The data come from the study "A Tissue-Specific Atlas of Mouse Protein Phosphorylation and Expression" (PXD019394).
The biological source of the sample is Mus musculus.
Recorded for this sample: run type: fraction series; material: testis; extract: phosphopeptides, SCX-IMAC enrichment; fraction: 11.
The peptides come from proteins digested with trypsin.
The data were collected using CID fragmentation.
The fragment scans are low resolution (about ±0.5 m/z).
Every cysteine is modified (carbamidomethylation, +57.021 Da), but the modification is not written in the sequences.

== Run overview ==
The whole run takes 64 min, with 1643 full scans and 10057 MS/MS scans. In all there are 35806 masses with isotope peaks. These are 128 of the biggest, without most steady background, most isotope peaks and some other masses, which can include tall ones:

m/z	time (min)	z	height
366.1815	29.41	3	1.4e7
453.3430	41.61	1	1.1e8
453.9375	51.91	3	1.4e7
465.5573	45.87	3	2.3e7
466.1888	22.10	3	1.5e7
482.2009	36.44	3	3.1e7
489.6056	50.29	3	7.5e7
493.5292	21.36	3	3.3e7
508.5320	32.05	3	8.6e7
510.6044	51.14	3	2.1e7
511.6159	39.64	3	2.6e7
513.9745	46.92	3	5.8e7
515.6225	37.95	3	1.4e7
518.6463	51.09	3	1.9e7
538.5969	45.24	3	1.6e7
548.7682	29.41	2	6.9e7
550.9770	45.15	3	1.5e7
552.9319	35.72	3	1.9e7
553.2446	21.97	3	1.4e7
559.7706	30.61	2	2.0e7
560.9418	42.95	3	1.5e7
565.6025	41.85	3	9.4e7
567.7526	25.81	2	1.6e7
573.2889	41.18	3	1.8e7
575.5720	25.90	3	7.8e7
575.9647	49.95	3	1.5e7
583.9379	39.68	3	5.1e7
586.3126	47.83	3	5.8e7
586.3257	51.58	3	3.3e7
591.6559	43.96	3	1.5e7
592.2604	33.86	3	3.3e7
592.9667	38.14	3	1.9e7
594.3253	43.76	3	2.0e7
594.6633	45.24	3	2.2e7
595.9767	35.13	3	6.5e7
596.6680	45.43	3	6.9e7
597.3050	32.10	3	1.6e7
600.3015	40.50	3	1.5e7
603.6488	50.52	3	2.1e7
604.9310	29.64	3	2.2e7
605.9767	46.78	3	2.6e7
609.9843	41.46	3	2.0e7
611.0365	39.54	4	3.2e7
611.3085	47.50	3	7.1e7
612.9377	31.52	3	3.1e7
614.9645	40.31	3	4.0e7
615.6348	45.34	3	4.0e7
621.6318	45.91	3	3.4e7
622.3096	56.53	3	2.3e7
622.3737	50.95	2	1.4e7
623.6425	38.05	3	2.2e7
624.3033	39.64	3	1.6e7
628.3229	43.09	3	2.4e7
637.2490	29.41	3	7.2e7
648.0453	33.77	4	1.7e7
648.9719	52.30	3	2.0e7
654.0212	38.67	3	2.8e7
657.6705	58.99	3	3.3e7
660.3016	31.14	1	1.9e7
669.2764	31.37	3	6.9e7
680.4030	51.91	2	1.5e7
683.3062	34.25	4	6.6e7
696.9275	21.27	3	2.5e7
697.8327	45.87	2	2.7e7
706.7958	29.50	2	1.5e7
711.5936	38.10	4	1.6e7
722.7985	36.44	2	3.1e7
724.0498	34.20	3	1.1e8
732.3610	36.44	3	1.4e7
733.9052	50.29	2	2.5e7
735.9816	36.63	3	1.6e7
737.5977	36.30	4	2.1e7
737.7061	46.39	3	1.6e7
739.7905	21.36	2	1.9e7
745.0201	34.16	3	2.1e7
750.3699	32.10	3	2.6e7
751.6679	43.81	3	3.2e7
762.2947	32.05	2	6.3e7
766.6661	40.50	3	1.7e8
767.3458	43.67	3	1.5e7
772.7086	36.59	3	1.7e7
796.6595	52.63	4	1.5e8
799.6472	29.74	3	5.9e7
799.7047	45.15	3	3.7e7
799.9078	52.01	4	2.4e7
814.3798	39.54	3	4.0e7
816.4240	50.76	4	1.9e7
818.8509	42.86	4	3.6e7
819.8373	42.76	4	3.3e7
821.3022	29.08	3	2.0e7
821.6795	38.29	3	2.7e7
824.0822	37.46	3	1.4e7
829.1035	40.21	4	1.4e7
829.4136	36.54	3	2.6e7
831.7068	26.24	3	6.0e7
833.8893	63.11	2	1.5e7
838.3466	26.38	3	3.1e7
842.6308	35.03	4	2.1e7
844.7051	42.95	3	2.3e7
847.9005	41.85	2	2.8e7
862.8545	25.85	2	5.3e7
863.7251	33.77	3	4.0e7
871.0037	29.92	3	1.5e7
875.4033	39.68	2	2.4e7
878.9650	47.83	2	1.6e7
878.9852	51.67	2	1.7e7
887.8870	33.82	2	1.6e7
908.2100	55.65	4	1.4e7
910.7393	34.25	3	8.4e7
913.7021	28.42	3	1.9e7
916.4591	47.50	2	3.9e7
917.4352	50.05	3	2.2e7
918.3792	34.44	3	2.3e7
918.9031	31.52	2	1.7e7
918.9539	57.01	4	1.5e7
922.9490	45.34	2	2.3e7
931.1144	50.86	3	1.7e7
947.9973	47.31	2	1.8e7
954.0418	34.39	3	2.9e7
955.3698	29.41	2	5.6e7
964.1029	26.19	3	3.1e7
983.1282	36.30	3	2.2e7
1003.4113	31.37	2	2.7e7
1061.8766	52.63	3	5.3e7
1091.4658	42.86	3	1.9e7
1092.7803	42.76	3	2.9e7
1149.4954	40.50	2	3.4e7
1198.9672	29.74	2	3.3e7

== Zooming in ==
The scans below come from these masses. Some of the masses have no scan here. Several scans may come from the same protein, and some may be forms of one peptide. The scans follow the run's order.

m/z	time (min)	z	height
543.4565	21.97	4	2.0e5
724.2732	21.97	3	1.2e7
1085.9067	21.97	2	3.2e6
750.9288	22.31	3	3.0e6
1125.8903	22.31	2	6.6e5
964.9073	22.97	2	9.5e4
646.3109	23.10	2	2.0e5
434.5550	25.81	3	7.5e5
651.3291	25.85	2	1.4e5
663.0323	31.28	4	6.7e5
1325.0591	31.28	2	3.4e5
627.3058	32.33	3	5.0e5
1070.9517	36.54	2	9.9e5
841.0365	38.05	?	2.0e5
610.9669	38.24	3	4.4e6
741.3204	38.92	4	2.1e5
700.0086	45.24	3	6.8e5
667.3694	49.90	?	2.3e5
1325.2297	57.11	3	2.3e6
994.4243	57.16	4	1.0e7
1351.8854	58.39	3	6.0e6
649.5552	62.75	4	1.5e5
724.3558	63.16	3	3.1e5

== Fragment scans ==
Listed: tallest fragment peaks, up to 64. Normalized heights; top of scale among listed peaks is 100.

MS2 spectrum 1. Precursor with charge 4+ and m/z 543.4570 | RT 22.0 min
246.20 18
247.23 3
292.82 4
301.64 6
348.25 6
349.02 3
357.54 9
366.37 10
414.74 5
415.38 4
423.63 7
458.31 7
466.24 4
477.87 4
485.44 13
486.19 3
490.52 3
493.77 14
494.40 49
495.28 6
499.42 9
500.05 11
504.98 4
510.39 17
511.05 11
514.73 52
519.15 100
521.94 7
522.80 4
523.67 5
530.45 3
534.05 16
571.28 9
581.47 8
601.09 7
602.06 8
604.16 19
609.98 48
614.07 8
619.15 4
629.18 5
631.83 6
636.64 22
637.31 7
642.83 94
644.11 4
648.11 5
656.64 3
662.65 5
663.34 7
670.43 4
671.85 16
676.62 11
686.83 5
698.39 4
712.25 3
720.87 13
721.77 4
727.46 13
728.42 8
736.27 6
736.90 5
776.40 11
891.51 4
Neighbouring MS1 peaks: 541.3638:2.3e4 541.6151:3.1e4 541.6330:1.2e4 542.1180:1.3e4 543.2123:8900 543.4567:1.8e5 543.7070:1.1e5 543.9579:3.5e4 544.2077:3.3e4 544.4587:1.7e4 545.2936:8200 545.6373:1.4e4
Fragment annotation: 246.20 y2 +VK | 720.87 y11^2 | 676.62 y16^3 | 366.37 b7^2 | 629.18 b11^2 | 642.83 b16^3 | 466.24 y8-H3PO4^2 | 671.85 y11-H3PO4^2 | 736.27 y12-H3PO4^2 | 776.40 y12-H2O^2 | 458.31 b9-H3PO4^2 | 609.98 b16-H3PO4^3 | 519.15 parent-H3PO4^4
Rank 1: SGKNSQEDS[+79.9663]EDS[+79.9663]EEKDVK
Certainty: very likely, 95%
From: Nuclear ubiquitous casein and cyclin-dependent kinase substrate 1 (Nucks1, Q80XU3)

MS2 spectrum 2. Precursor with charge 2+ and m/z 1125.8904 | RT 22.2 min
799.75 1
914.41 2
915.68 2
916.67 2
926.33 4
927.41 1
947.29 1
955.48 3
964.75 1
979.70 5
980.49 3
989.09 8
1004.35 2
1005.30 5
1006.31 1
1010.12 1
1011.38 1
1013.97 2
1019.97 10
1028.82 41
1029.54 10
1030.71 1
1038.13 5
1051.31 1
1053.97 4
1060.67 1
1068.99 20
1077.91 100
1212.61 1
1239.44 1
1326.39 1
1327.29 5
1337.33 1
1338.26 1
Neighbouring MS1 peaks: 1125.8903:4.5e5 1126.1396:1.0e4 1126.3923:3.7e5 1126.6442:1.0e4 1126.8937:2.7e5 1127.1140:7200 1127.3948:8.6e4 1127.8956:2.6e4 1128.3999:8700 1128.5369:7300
Fragment annotation: 914.41 y7 | 1029.54 y8 +D | 989.09 b8-NH3 | 1239.44 b11-H3PO4 | 1030.71 y8 iso1
Rank 1: S[+79.9663]GKNS[+79.9663]QEDSEDS[+79.9663]EEKDVK
Certainty: long shot, 35%
Not ruled out: S[+79.9663]GKNSQEDS[+79.9663]EDS[+79.9663]EEKDVK (long shot, 30%); SGKNS[+79.9663]QEDS[+79.9663]EDS[+79.9663]EEKDVK (long shot, 15%)
Same sequence; the site is what is uncertain.
From: Nuclear ubiquitous casein and cyclin-dependent kinase substrate 1 (Nucks1, Q80XU3)

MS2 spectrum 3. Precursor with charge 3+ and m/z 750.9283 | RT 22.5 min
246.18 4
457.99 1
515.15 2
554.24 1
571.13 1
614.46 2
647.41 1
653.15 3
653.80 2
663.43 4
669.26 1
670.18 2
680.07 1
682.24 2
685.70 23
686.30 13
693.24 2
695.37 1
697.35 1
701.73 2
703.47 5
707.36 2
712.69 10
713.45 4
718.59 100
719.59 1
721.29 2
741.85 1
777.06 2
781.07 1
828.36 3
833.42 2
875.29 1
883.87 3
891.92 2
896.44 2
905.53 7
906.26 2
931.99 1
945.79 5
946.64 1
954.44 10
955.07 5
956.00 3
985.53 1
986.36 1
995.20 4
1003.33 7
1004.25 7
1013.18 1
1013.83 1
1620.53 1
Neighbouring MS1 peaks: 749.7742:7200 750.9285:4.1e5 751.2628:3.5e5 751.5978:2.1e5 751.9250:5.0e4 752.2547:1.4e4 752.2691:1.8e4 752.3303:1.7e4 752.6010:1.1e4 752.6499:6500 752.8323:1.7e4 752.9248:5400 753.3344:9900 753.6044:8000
Fragment annotation: 246.18 y2 +VK | 515.15 y8^2 | 663.43 y10^2 +S[+79.9663]E | 682.24 b6 | 945.79 b15^2 | 1003.33 b16^2 +D | 614.46 y10-H3PO4^2 | 712.69 y11-NH3^2 | 883.87 y14-H3PO4^2 | 828.36 b8-H3PO4 | 995.20 b9-H3PO4 | 954.44 b16-H3PO4^2 | 718.59 parent-H3PO4^3
Rank 1: SGKNS[+79.9663]QEDS[+79.9663]EDS[+79.9663]EEKDVK
Certainty: likely, 65%
Not ruled out: S[+79.9663]GKNSQEDS[+79.9663]EDS[+79.9663]EEKDVK (long shot, 30%)
Same sequence; the site is what is uncertain.
From: Nuclear ubiquitous casein and cyclin-dependent kinase substrate 1 (Nucks1, Q80XU3)

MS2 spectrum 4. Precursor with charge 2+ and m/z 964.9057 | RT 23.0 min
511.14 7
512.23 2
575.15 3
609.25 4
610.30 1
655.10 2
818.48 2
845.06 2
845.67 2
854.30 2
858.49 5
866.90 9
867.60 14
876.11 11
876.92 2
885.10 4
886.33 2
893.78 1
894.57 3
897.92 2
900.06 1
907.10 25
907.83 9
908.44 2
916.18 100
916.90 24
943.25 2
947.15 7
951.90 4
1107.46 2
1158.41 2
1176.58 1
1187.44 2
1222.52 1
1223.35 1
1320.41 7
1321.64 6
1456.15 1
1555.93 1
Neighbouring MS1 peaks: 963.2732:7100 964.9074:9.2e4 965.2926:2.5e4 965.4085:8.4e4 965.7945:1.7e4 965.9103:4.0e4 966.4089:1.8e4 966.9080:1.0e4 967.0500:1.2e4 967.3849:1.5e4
Fragment annotation: 575.15 y5 | 1320.41 y11 | 609.25 b4 | 1187.44 b9 | 1222.52 y11-H3PO4 | 511.14 b4-H3PO4 | 916.18 parent-H3PO4^2 | 512.23 b4-H3PO4 iso1 | 610.30 b4 iso1
Rank 1: [-17.0265]-QCRT[+79.9663]PPQQKS[+79.9663]PTTTR
Certainty: long shot, 35%
Not ruled out: [-17.0265]-QCRT[+79.9663]PPQQKSPTT[+79.9663]TR (long shot, 20%); [-17.0265]-QCRT[+79.9663]PPQQKSPT[+79.9663]TTR (long shot, 15%); [-17.0265]-QCRT[+79.9663]PPQQKSPTTT[+79.9663]R (long shot, 15%)
Same sequence; the site is what is uncertain.
From: DENN domain-containing protein 5B (Dennd5b, A2RSQ0)

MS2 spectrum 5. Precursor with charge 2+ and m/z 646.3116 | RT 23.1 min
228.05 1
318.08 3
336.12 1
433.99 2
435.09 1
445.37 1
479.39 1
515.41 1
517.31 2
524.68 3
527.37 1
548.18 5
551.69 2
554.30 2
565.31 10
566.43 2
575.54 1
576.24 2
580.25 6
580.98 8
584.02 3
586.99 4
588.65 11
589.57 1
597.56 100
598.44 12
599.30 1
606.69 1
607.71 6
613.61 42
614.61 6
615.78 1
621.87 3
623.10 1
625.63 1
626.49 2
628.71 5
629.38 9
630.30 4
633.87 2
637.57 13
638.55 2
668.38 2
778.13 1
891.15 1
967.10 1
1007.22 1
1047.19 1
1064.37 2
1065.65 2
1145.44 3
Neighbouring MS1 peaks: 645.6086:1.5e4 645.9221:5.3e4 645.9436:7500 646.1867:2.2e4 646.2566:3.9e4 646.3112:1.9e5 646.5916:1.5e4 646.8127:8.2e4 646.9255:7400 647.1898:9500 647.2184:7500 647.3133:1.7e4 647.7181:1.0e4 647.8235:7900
Fragment annotation: 629.38 y6 | 1064.37 y11 | 1145.44 b12 | 565.31 b7-H3PO4 | 597.56 parent-H3PO4^2 | 637.57 parent-H2O^2 | 566.43 b7-H3PO4 iso1 | 630.30 y6 iso1
Rank 1: ARGPGGS[+79.9663]PSGLQK
Certainty: very likely, 90%
From: Protein phosphatase 1 regulatory subunit 14A (Ppp1r14a, Q91VC7)

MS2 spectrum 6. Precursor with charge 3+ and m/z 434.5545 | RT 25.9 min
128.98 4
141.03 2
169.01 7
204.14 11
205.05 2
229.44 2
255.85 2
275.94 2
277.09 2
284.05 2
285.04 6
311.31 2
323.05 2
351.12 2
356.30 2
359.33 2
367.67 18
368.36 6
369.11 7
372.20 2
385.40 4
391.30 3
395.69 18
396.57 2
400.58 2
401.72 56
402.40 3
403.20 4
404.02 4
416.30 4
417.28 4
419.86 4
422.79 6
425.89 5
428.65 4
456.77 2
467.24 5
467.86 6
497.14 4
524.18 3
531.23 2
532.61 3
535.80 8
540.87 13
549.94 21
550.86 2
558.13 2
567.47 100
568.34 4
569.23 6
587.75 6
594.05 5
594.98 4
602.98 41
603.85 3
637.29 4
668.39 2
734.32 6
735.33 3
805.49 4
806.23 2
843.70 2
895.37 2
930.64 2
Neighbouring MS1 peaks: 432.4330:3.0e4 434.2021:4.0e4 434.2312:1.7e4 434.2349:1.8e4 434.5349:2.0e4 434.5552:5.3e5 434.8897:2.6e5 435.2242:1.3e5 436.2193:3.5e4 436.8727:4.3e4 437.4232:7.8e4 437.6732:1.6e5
Fragment annotation: 204.14 y2 +GK | 637.29 y6 | 734.32 y7 +P | 805.49 y8 +A | 403.20 y8^2 | 467.24 y9^2 +K | 567.47 y11^2 +SL | 602.98 y12^2 +A | 169.01 b2 +PA | 369.11 b4 +SL | 456.77 b9^2 | 549.94 b11^2 +GE | 372.20 y4-H2O | 540.87 b11-H2O^2 | 141.03 a2 | 367.67 y7^2 or b8-H2O^2 | 735.33 y7 iso1
Rank 1: PASLKAPSCGEGK
Certainty: near certain, 99%
From: Anamorsin (Ciapin1, Q8WTY4)

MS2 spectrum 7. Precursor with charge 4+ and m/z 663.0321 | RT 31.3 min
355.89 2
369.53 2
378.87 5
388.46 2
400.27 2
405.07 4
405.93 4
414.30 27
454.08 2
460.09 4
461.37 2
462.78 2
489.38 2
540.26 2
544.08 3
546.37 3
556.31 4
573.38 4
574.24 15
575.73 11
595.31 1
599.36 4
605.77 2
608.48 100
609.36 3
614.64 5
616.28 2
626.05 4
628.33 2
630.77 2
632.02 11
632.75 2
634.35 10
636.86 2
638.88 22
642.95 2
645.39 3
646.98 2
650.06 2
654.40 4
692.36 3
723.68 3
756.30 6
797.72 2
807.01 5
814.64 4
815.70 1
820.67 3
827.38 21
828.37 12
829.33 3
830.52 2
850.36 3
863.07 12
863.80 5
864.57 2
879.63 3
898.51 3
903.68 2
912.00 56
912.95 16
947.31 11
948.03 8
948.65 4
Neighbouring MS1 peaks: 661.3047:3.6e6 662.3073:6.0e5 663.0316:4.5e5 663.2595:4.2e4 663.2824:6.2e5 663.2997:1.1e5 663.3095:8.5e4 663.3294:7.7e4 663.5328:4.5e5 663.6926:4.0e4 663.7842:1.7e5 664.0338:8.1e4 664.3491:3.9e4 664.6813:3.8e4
Fragment annotation: 807.01 y14^2 | 912.00 y16^2 +PL | 608.48 y16^3 | 947.31 y17^2 +A | 756.30 b7 | 827.38 b8 +A | 414.30 b8^2 | 898.51 y17-H3PO4^2 | 863.07 y16-H3PO4^2 or y15^2 | 638.88 parent-H3PO4^4 | 828.37 b8 iso1
Rank 1: TARPNSEAPLS[+79.9663]GS[+79.9663]EDADDSNKLSK
Certainty: toss-up, 40%
Not ruled out: TARPNSEAPLSGSEDADDS[+79.9663]NKLS[+79.9663]K (long shot, 20%); TARPNSEAPLS[+79.9663]GSEDADDSNKLS[+79.9663]K (long shot, 10%); TARPNSEAPLSGS[+79.9663]EDADDSNKLS[+79.9663]K (long shot, 5%)
Same sequence; the site is what is uncertain.
From: Eukaryotic translation initiation factor 5B (Eif5b, Q05D44), if the peptide is right

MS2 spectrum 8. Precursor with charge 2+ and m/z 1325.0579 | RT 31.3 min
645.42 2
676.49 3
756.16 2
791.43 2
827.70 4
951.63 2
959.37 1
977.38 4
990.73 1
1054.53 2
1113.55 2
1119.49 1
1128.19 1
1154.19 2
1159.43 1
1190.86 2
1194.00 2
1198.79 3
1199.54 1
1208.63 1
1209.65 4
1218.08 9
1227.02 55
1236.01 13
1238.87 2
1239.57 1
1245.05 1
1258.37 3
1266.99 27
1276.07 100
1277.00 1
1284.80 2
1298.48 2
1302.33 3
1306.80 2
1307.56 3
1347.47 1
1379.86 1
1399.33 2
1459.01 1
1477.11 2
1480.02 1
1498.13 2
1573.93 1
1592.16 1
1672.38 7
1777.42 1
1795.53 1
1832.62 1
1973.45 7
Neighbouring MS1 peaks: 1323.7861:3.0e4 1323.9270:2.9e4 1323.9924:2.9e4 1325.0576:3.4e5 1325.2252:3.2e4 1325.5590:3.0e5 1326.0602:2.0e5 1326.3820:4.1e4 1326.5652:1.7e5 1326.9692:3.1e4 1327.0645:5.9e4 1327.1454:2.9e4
Fragment annotation: 676.49 y6 | 791.43 y7 +D | 977.38 y9 +AD | 1238.87 y22^2 | 756.16 b7 | 1672.38 b15 | 1973.45 b18 +ADD | 1347.47 y13-H3PO4 | 1276.07 parent-H3PO4^2
Rank 1: TARPNSEAPLS[+79.9663]GS[+79.9663]EDADDSNKLSK
Certainty: likely, 80%
From: Eukaryotic translation initiation factor 5B (Eif5b, Q05D44), if the peptide is right

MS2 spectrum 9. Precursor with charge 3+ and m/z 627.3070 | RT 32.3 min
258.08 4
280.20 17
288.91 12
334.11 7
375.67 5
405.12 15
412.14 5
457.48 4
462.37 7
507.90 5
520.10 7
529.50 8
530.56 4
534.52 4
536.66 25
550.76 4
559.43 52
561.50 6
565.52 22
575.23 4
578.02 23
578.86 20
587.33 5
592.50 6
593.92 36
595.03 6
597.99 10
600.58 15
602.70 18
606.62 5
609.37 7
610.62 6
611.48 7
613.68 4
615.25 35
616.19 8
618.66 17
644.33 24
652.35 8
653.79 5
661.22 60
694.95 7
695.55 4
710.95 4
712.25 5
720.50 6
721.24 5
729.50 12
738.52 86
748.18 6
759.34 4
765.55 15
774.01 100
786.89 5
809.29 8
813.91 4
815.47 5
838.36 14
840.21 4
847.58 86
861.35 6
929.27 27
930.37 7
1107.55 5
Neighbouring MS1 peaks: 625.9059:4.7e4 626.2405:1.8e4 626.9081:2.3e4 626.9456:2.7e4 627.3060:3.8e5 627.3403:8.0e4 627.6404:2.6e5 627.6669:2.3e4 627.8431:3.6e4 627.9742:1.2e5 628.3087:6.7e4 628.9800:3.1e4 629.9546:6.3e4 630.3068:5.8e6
Fragment annotation: 462.37 y4 | 559.43 y5 +P | 280.20 y5^2 | 507.90 y9^2 | 536.66 y10^2 +G | 600.58 y11^2 +E | 644.33 y12^2 +S | 694.95 y13^2 +T | 738.52 y14^2 +S | 774.01 y15^2 +A | 847.58 y16^2 +F | 565.52 y16^3 | 334.11 b3 +DAF | 405.12 b4 +A | 809.29 b8 | 661.22 b13^2 | 759.34 b15^2 +PV | 258.08 y2-H2O | 729.50 y14-H2O^2 | 575.23 b6-H2O | 652.35 b13-H2O^2 or a7 | 838.36 y16-H2O^2 or a9
Rank 1: DAFASTSEGPEKTPVSTR
Certainty: near certain, 99%
From: Soluble lamin-associated protein of 75 kDa (Fam169a, Q5XG69)

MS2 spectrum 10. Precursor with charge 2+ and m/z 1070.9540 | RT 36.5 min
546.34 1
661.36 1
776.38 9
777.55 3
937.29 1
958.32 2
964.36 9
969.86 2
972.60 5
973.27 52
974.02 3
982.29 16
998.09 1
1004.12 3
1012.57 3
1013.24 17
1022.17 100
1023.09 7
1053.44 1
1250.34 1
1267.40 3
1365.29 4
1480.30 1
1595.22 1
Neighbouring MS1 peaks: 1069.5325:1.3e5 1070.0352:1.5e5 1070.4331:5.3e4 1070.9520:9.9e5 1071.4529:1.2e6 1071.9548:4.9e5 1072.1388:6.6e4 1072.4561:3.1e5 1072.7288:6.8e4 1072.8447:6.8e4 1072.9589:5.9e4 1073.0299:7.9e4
Fragment annotation: no assignments
Rank 1: no confident match

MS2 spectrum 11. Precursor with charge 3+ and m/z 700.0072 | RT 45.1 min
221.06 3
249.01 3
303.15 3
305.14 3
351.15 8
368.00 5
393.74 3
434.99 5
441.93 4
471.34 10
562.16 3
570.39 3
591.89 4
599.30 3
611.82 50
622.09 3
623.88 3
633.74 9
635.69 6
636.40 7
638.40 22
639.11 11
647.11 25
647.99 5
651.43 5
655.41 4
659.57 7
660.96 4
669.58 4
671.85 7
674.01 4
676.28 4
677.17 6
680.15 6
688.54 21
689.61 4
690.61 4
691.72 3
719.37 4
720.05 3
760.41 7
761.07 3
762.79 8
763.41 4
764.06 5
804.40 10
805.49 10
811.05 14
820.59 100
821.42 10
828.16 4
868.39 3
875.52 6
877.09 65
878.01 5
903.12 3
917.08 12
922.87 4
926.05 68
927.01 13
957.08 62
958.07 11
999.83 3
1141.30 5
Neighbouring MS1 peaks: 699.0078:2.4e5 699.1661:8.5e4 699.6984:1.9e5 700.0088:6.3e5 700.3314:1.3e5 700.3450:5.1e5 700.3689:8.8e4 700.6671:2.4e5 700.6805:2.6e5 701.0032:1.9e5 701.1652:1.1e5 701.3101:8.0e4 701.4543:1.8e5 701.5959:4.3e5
Fragment annotation: no assignments
Rank 1: unknown

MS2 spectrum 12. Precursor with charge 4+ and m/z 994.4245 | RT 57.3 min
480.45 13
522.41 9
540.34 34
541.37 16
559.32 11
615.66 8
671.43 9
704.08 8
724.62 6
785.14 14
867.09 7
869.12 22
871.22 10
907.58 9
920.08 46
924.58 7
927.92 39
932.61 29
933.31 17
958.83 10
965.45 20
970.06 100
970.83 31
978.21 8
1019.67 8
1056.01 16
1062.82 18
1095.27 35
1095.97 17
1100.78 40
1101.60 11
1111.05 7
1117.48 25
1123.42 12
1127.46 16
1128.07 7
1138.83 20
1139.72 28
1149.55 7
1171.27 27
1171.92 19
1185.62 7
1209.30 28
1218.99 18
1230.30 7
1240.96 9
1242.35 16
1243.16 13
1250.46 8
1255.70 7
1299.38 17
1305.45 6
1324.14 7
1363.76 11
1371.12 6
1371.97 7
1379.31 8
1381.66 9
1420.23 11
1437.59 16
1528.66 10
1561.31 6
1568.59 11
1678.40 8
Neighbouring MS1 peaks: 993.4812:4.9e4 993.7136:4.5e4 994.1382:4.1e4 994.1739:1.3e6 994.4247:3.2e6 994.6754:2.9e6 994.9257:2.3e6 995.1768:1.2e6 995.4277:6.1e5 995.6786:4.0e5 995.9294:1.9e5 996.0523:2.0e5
Fragment annotation: 540.34 y5 | 907.58 y8 +DAT[+79.9663] | 1117.48 y10 +PL | 785.14 y20^3 | 1305.45 y23^2 +SGL | 1379.31 y24^2 +F | 920.08 y24^3 | 1095.27 y28^3 | 1171.27 y30^3 +LD | 1299.38 b22^2 | 522.41 y5-H2O | 1019.67 y10-H3PO4 | 1250.46 b22-H3PO4^2 | 1363.76 b23-H2O^2 | 1420.23 b24-H2O^2 | 559.32 y10^2 or b5-NH3 | 869.12 y15^2 or b15^2 | 933.31 b16^2 or y16^2 | 970.06 parent-H3PO4^4 | 541.37 y5 iso1
Rank 1: FTVDLDS[+79.9663]DEDFSGLDEKDEDEDFLPLDAT[+79.9663]PPKAK isolated at M+1
Certainty: toss-up, 55%
Not ruled out: FT[+79.9663]VDLDSDEDFSGLDEKDEDEDFLPLDAT[+79.9663]PPKAK isolated at M+1 (long shot, 30%); FTVDLDSDEDFS[+79.9663]GLDEKDEDEDFLPLDAT[+79.9663]PPKAK isolated at M+1 (long shot, 5%)
Same sequence; the site is what is uncertain.
From: DNA topoisomerase 2-alpha (Top2a, Q01320)

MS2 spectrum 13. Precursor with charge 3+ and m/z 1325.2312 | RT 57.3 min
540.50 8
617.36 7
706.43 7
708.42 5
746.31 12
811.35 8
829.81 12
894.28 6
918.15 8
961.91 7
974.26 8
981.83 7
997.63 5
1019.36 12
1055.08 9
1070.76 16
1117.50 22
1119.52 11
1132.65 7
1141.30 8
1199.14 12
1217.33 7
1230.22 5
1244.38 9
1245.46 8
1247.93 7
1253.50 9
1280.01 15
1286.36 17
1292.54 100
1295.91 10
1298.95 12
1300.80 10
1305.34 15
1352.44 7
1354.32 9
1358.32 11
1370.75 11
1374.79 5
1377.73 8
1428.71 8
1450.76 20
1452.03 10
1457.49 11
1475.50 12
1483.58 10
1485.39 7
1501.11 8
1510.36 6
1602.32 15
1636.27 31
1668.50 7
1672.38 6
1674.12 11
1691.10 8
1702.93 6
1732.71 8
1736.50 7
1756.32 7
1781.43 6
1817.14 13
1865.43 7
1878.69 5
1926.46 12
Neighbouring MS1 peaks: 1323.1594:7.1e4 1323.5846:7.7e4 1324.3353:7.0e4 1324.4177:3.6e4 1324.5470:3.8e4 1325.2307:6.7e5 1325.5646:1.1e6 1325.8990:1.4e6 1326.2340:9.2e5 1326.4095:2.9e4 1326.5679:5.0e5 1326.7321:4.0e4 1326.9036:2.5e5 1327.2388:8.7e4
Fragment annotation: 540.50 y5 | 1117.50 y10 | 1377.73 y12 +FL | 1501.11 y26^2 | 1602.32 y28^2 +SD | 1217.33 b10 | 1736.50 b15 | 997.63 b17^2 +EK | 1298.95 b22^2 | 1878.69 b32^2 | 1132.65 y11-H3PO4 | 1428.71 b25-H3PO4^2 | 1485.39 b26-H3PO4^2 | 1668.50 b29-H3PO4^2 | 811.35 y14^2 or b14^2 | 1055.08 b18^2 or y18^2 | 1070.76 y19-H3PO4^2 or b19-H3PO4^2 | 1292.54 parent-H3PO4^3
Rank 1: FT[+79.9663]VDLDSDEDFSGLDEKDEDEDFLPLDAT[+79.9663]PPKAK
Certainty: toss-up, 60%
Not ruled out: FTVDLDS[+79.9663]DEDFSGLDEKDEDEDFLPLDAT[+79.9663]PPKAK (long shot, 25%)
Same sequence; the site is what is uncertain.
From: DNA topoisomerase 2-alpha (Top2a, Q01320)

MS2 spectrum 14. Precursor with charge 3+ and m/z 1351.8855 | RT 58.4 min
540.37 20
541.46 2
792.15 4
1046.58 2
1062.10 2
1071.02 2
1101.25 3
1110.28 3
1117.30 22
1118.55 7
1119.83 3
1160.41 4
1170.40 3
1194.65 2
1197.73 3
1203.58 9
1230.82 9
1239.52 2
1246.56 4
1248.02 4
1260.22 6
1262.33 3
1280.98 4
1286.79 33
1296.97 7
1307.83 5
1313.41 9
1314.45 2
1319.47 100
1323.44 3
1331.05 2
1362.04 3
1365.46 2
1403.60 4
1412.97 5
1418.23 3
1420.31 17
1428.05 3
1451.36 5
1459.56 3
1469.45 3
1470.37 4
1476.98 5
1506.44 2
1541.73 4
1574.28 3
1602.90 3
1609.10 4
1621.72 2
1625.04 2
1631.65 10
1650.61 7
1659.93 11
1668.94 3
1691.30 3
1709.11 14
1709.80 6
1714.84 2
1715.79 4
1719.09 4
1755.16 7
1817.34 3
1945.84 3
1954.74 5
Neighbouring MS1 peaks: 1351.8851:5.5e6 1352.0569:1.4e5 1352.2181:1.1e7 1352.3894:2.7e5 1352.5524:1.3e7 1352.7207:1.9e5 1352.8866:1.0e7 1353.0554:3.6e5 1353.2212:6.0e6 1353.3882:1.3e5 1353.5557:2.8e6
Fragment annotation: 540.37 y5 | 1117.30 y10 | 1230.82 y11 +L | 1621.72 y14 +EDF | 1262.33 y22^2 | 1574.28 b26^2 | 1631.65 b27^2 +D | 1203.58 y31-H2O^3 | 1420.31 b24-H3PO4^2 | 1709.11 b29-H3PO4^2 | 1319.47 parent-H3PO4^3 | 541.46 y5 iso1
Rank 1: FT[+79.9663]VDLDSDEDFS[+79.9663]GLDEKDEDEDFLPLDAT[+79.9663]PPKAK
Certainty: long shot, 35%
Not ruled out: FT[+79.9663]VDLDS[+79.9663]DEDFSGLDEKDEDEDFLPLDAT[+79.9663]PPKAK (long shot, 25%); FTVDLDS[+79.9663]DEDFS[+79.9663]GLDEKDEDEDFLPLDAT[+79.9663]PPKAK (long shot, 15%)
Same sequence; the site is what is uncertain.
From: DNA topoisomerase 2-alpha (Top2a, Q01320), if the peptide is right

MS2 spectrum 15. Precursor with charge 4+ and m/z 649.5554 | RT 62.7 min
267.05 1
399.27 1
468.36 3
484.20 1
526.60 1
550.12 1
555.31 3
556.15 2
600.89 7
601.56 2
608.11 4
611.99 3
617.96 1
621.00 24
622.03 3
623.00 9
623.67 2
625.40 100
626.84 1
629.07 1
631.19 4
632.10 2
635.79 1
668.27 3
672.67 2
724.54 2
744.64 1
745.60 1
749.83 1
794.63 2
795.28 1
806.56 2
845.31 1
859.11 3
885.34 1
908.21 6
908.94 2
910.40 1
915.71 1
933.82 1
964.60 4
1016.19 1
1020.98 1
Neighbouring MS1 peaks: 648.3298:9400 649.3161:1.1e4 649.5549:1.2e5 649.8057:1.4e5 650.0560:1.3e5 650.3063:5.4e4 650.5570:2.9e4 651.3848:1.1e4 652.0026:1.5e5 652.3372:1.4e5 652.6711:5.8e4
Fragment annotation: 468.36 y4 | 555.31 y5 +S | 668.27 y6 +L | 623.00 y17^3 | 908.21 b15^2 | 964.60 b16^2 +L | 631.19 b5-H3PO4 | 859.11 b15-H3PO4^2 | 625.40 parent-H3PO4^4 | 632.10 b5-H3PO4 iso1
Rank 1: S[+79.9663]TRHS[+79.9663]PSALQDVFVELLSPHSK
Certainty: toss-up, 50%
Not ruled out: ST[+79.9663]RHS[+79.9663]PSALQDVFVELLSPHSK (long shot, 25%); STRHS[+79.9663]PS[+79.9663]ALQDVFVELLSPHSK (long shot, 10%); S[+79.9663]T[+79.9663]RHSPSALQDVFVELLSPHSK (long shot, 5%)
Same sequence; the site is what is uncertain.
From: Bromodomain adjacent to zinc finger domain protein 1A (Baz1a, O88379)

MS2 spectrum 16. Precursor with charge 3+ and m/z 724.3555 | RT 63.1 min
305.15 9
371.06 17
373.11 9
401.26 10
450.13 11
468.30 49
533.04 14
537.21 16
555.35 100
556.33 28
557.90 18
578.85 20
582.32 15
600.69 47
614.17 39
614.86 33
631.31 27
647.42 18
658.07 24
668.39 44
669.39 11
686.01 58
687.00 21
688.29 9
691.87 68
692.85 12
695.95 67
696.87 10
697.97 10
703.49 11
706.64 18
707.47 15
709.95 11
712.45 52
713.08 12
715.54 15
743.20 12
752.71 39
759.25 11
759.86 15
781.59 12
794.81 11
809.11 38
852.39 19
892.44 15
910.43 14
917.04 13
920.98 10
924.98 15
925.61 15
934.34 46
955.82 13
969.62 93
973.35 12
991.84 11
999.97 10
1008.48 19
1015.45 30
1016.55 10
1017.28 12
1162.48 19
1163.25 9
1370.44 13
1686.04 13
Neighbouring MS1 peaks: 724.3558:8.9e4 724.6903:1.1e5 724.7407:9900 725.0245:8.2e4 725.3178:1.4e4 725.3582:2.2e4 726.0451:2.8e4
Fragment annotation: 468.30 y4 | 555.35 y5 +S | 668.39 y6 +L | 781.59 y7 +L | 910.43 y8 +E | 578.85 y10^2 +FV | 686.01 y12^2 +DV | 925.61 y16^2 | 401.26 b7^2 | 1015.45 b9 +DV | 1162.48 b10 +F | 631.31 b11^2 +V | 695.95 b12^2 +E | 752.71 b13^2 +L | 809.11 b14^2 +L | 852.39 b15^2 +S | 969.62 b17^2 +PH | 537.21 y5-H2O | 1008.48 y18-H2O^2 | 533.04 b10-H3PO4^2 | 703.49 b13-H3PO4^2 | 759.86 b14-H3PO4^2 | 614.17 b17-H3PO4^3 | 691.87 parent-H3PO4^3 | 556.33 y5 iso1 | 669.39 y6 iso1 | 1016.55 b9 iso1
Rank 1: HSPS[+79.9663]ALQDVFVELLSPHSK
Certainty: toss-up, 50%
Not ruled out: HS[+79.9663]PSALQDVFVELLSPHSK (toss-up, 45%)
Same sequence; the site is what is uncertain.
From: Bromodomain adjacent to zinc finger domain protein 1A (Baz1a, O88379)

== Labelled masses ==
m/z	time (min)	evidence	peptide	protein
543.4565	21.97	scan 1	SGKNSQEDS[+79.9663]EDS[+79.9663]EEKDVK	Nucks1
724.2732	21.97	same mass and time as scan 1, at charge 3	SGKNSQEDS[+79.9663]EDS[+79.9663]EEKDVK	Nucks1
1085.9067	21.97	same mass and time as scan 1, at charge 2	SGKNSQEDS[+79.9663]EDS[+79.9663]EEKDVK	Nucks1
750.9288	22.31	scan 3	SGKNS[+79.9663]QEDS[+79.9663]EDS[+79.9663]EEKDVK (site uncertain)	Nucks1
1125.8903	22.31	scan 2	S[+79.9663]GKNS[+79.9663]QEDSEDS[+79.9663]EEKDVK (site uncertain)	Nucks1
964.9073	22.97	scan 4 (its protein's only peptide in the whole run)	[-17.0265]-QCRT[+79.9663]PPQQKS[+79.9663]PTTTR (site uncertain)	Dennd5b (rests on one peptide)
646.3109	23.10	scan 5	ARGPGGS[+79.9663]PSGLQK	Ppp1r14a
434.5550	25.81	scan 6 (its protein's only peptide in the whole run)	PASLKAPSCGEGK	Ciapin1 (rests on one peptide)
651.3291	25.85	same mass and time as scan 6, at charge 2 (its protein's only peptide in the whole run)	PASLKAPSCGEGK	Ciapin1 (rests on one peptide)
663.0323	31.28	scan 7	TARPNSEAPLS[+79.9663]GS[+79.9663]EDADDSNKLSK (only a guess)	Eif5b, if the peptide is right
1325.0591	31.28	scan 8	TARPNSEAPLS[+79.9663]GS[+79.9663]EDADDSNKLSK (uncertain)	Eif5b, if the peptide is right
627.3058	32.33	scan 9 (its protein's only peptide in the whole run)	DAFASTSEGPEKTPVSTR	Fam169a (rests on one peptide)
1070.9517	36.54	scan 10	unknown	-
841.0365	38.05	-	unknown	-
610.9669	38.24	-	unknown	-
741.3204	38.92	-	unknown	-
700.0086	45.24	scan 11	unknown	-
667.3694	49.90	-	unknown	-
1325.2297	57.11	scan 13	FT[+79.9663]VDLDSDEDFSGLDEKDEDEDFLPLDAT[+79.9663]PPKAK (site uncertain)	Top2a
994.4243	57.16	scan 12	FTVDLDS[+79.9663]DEDFSGLDEKDEDEDFLPLDAT[+79.9663]PPKAK isolated at M+1 (site uncertain)	Top2a
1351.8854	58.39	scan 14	FT[+79.9663]VDLDSDEDFS[+79.9663]GLDEKDEDEDFLPLDAT[+79.9663]PPKAK (only a guess)	Top2a, if the peptide is right
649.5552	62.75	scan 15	S[+79.9663]TRHS[+79.9663]PSALQDVFVELLSPHSK (site uncertain)	Baz1a
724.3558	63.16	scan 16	HSPS[+79.9663]ALQDVFVELLSPHSK (site uncertain)	Baz1a

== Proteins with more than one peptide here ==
- Scans 15 and 16: 2 peptides of Bromodomain adjacent to zinc finger domain protein 1A (Baz1a, O88379). These scans cover residues 1335-1356 of its 1555 residues.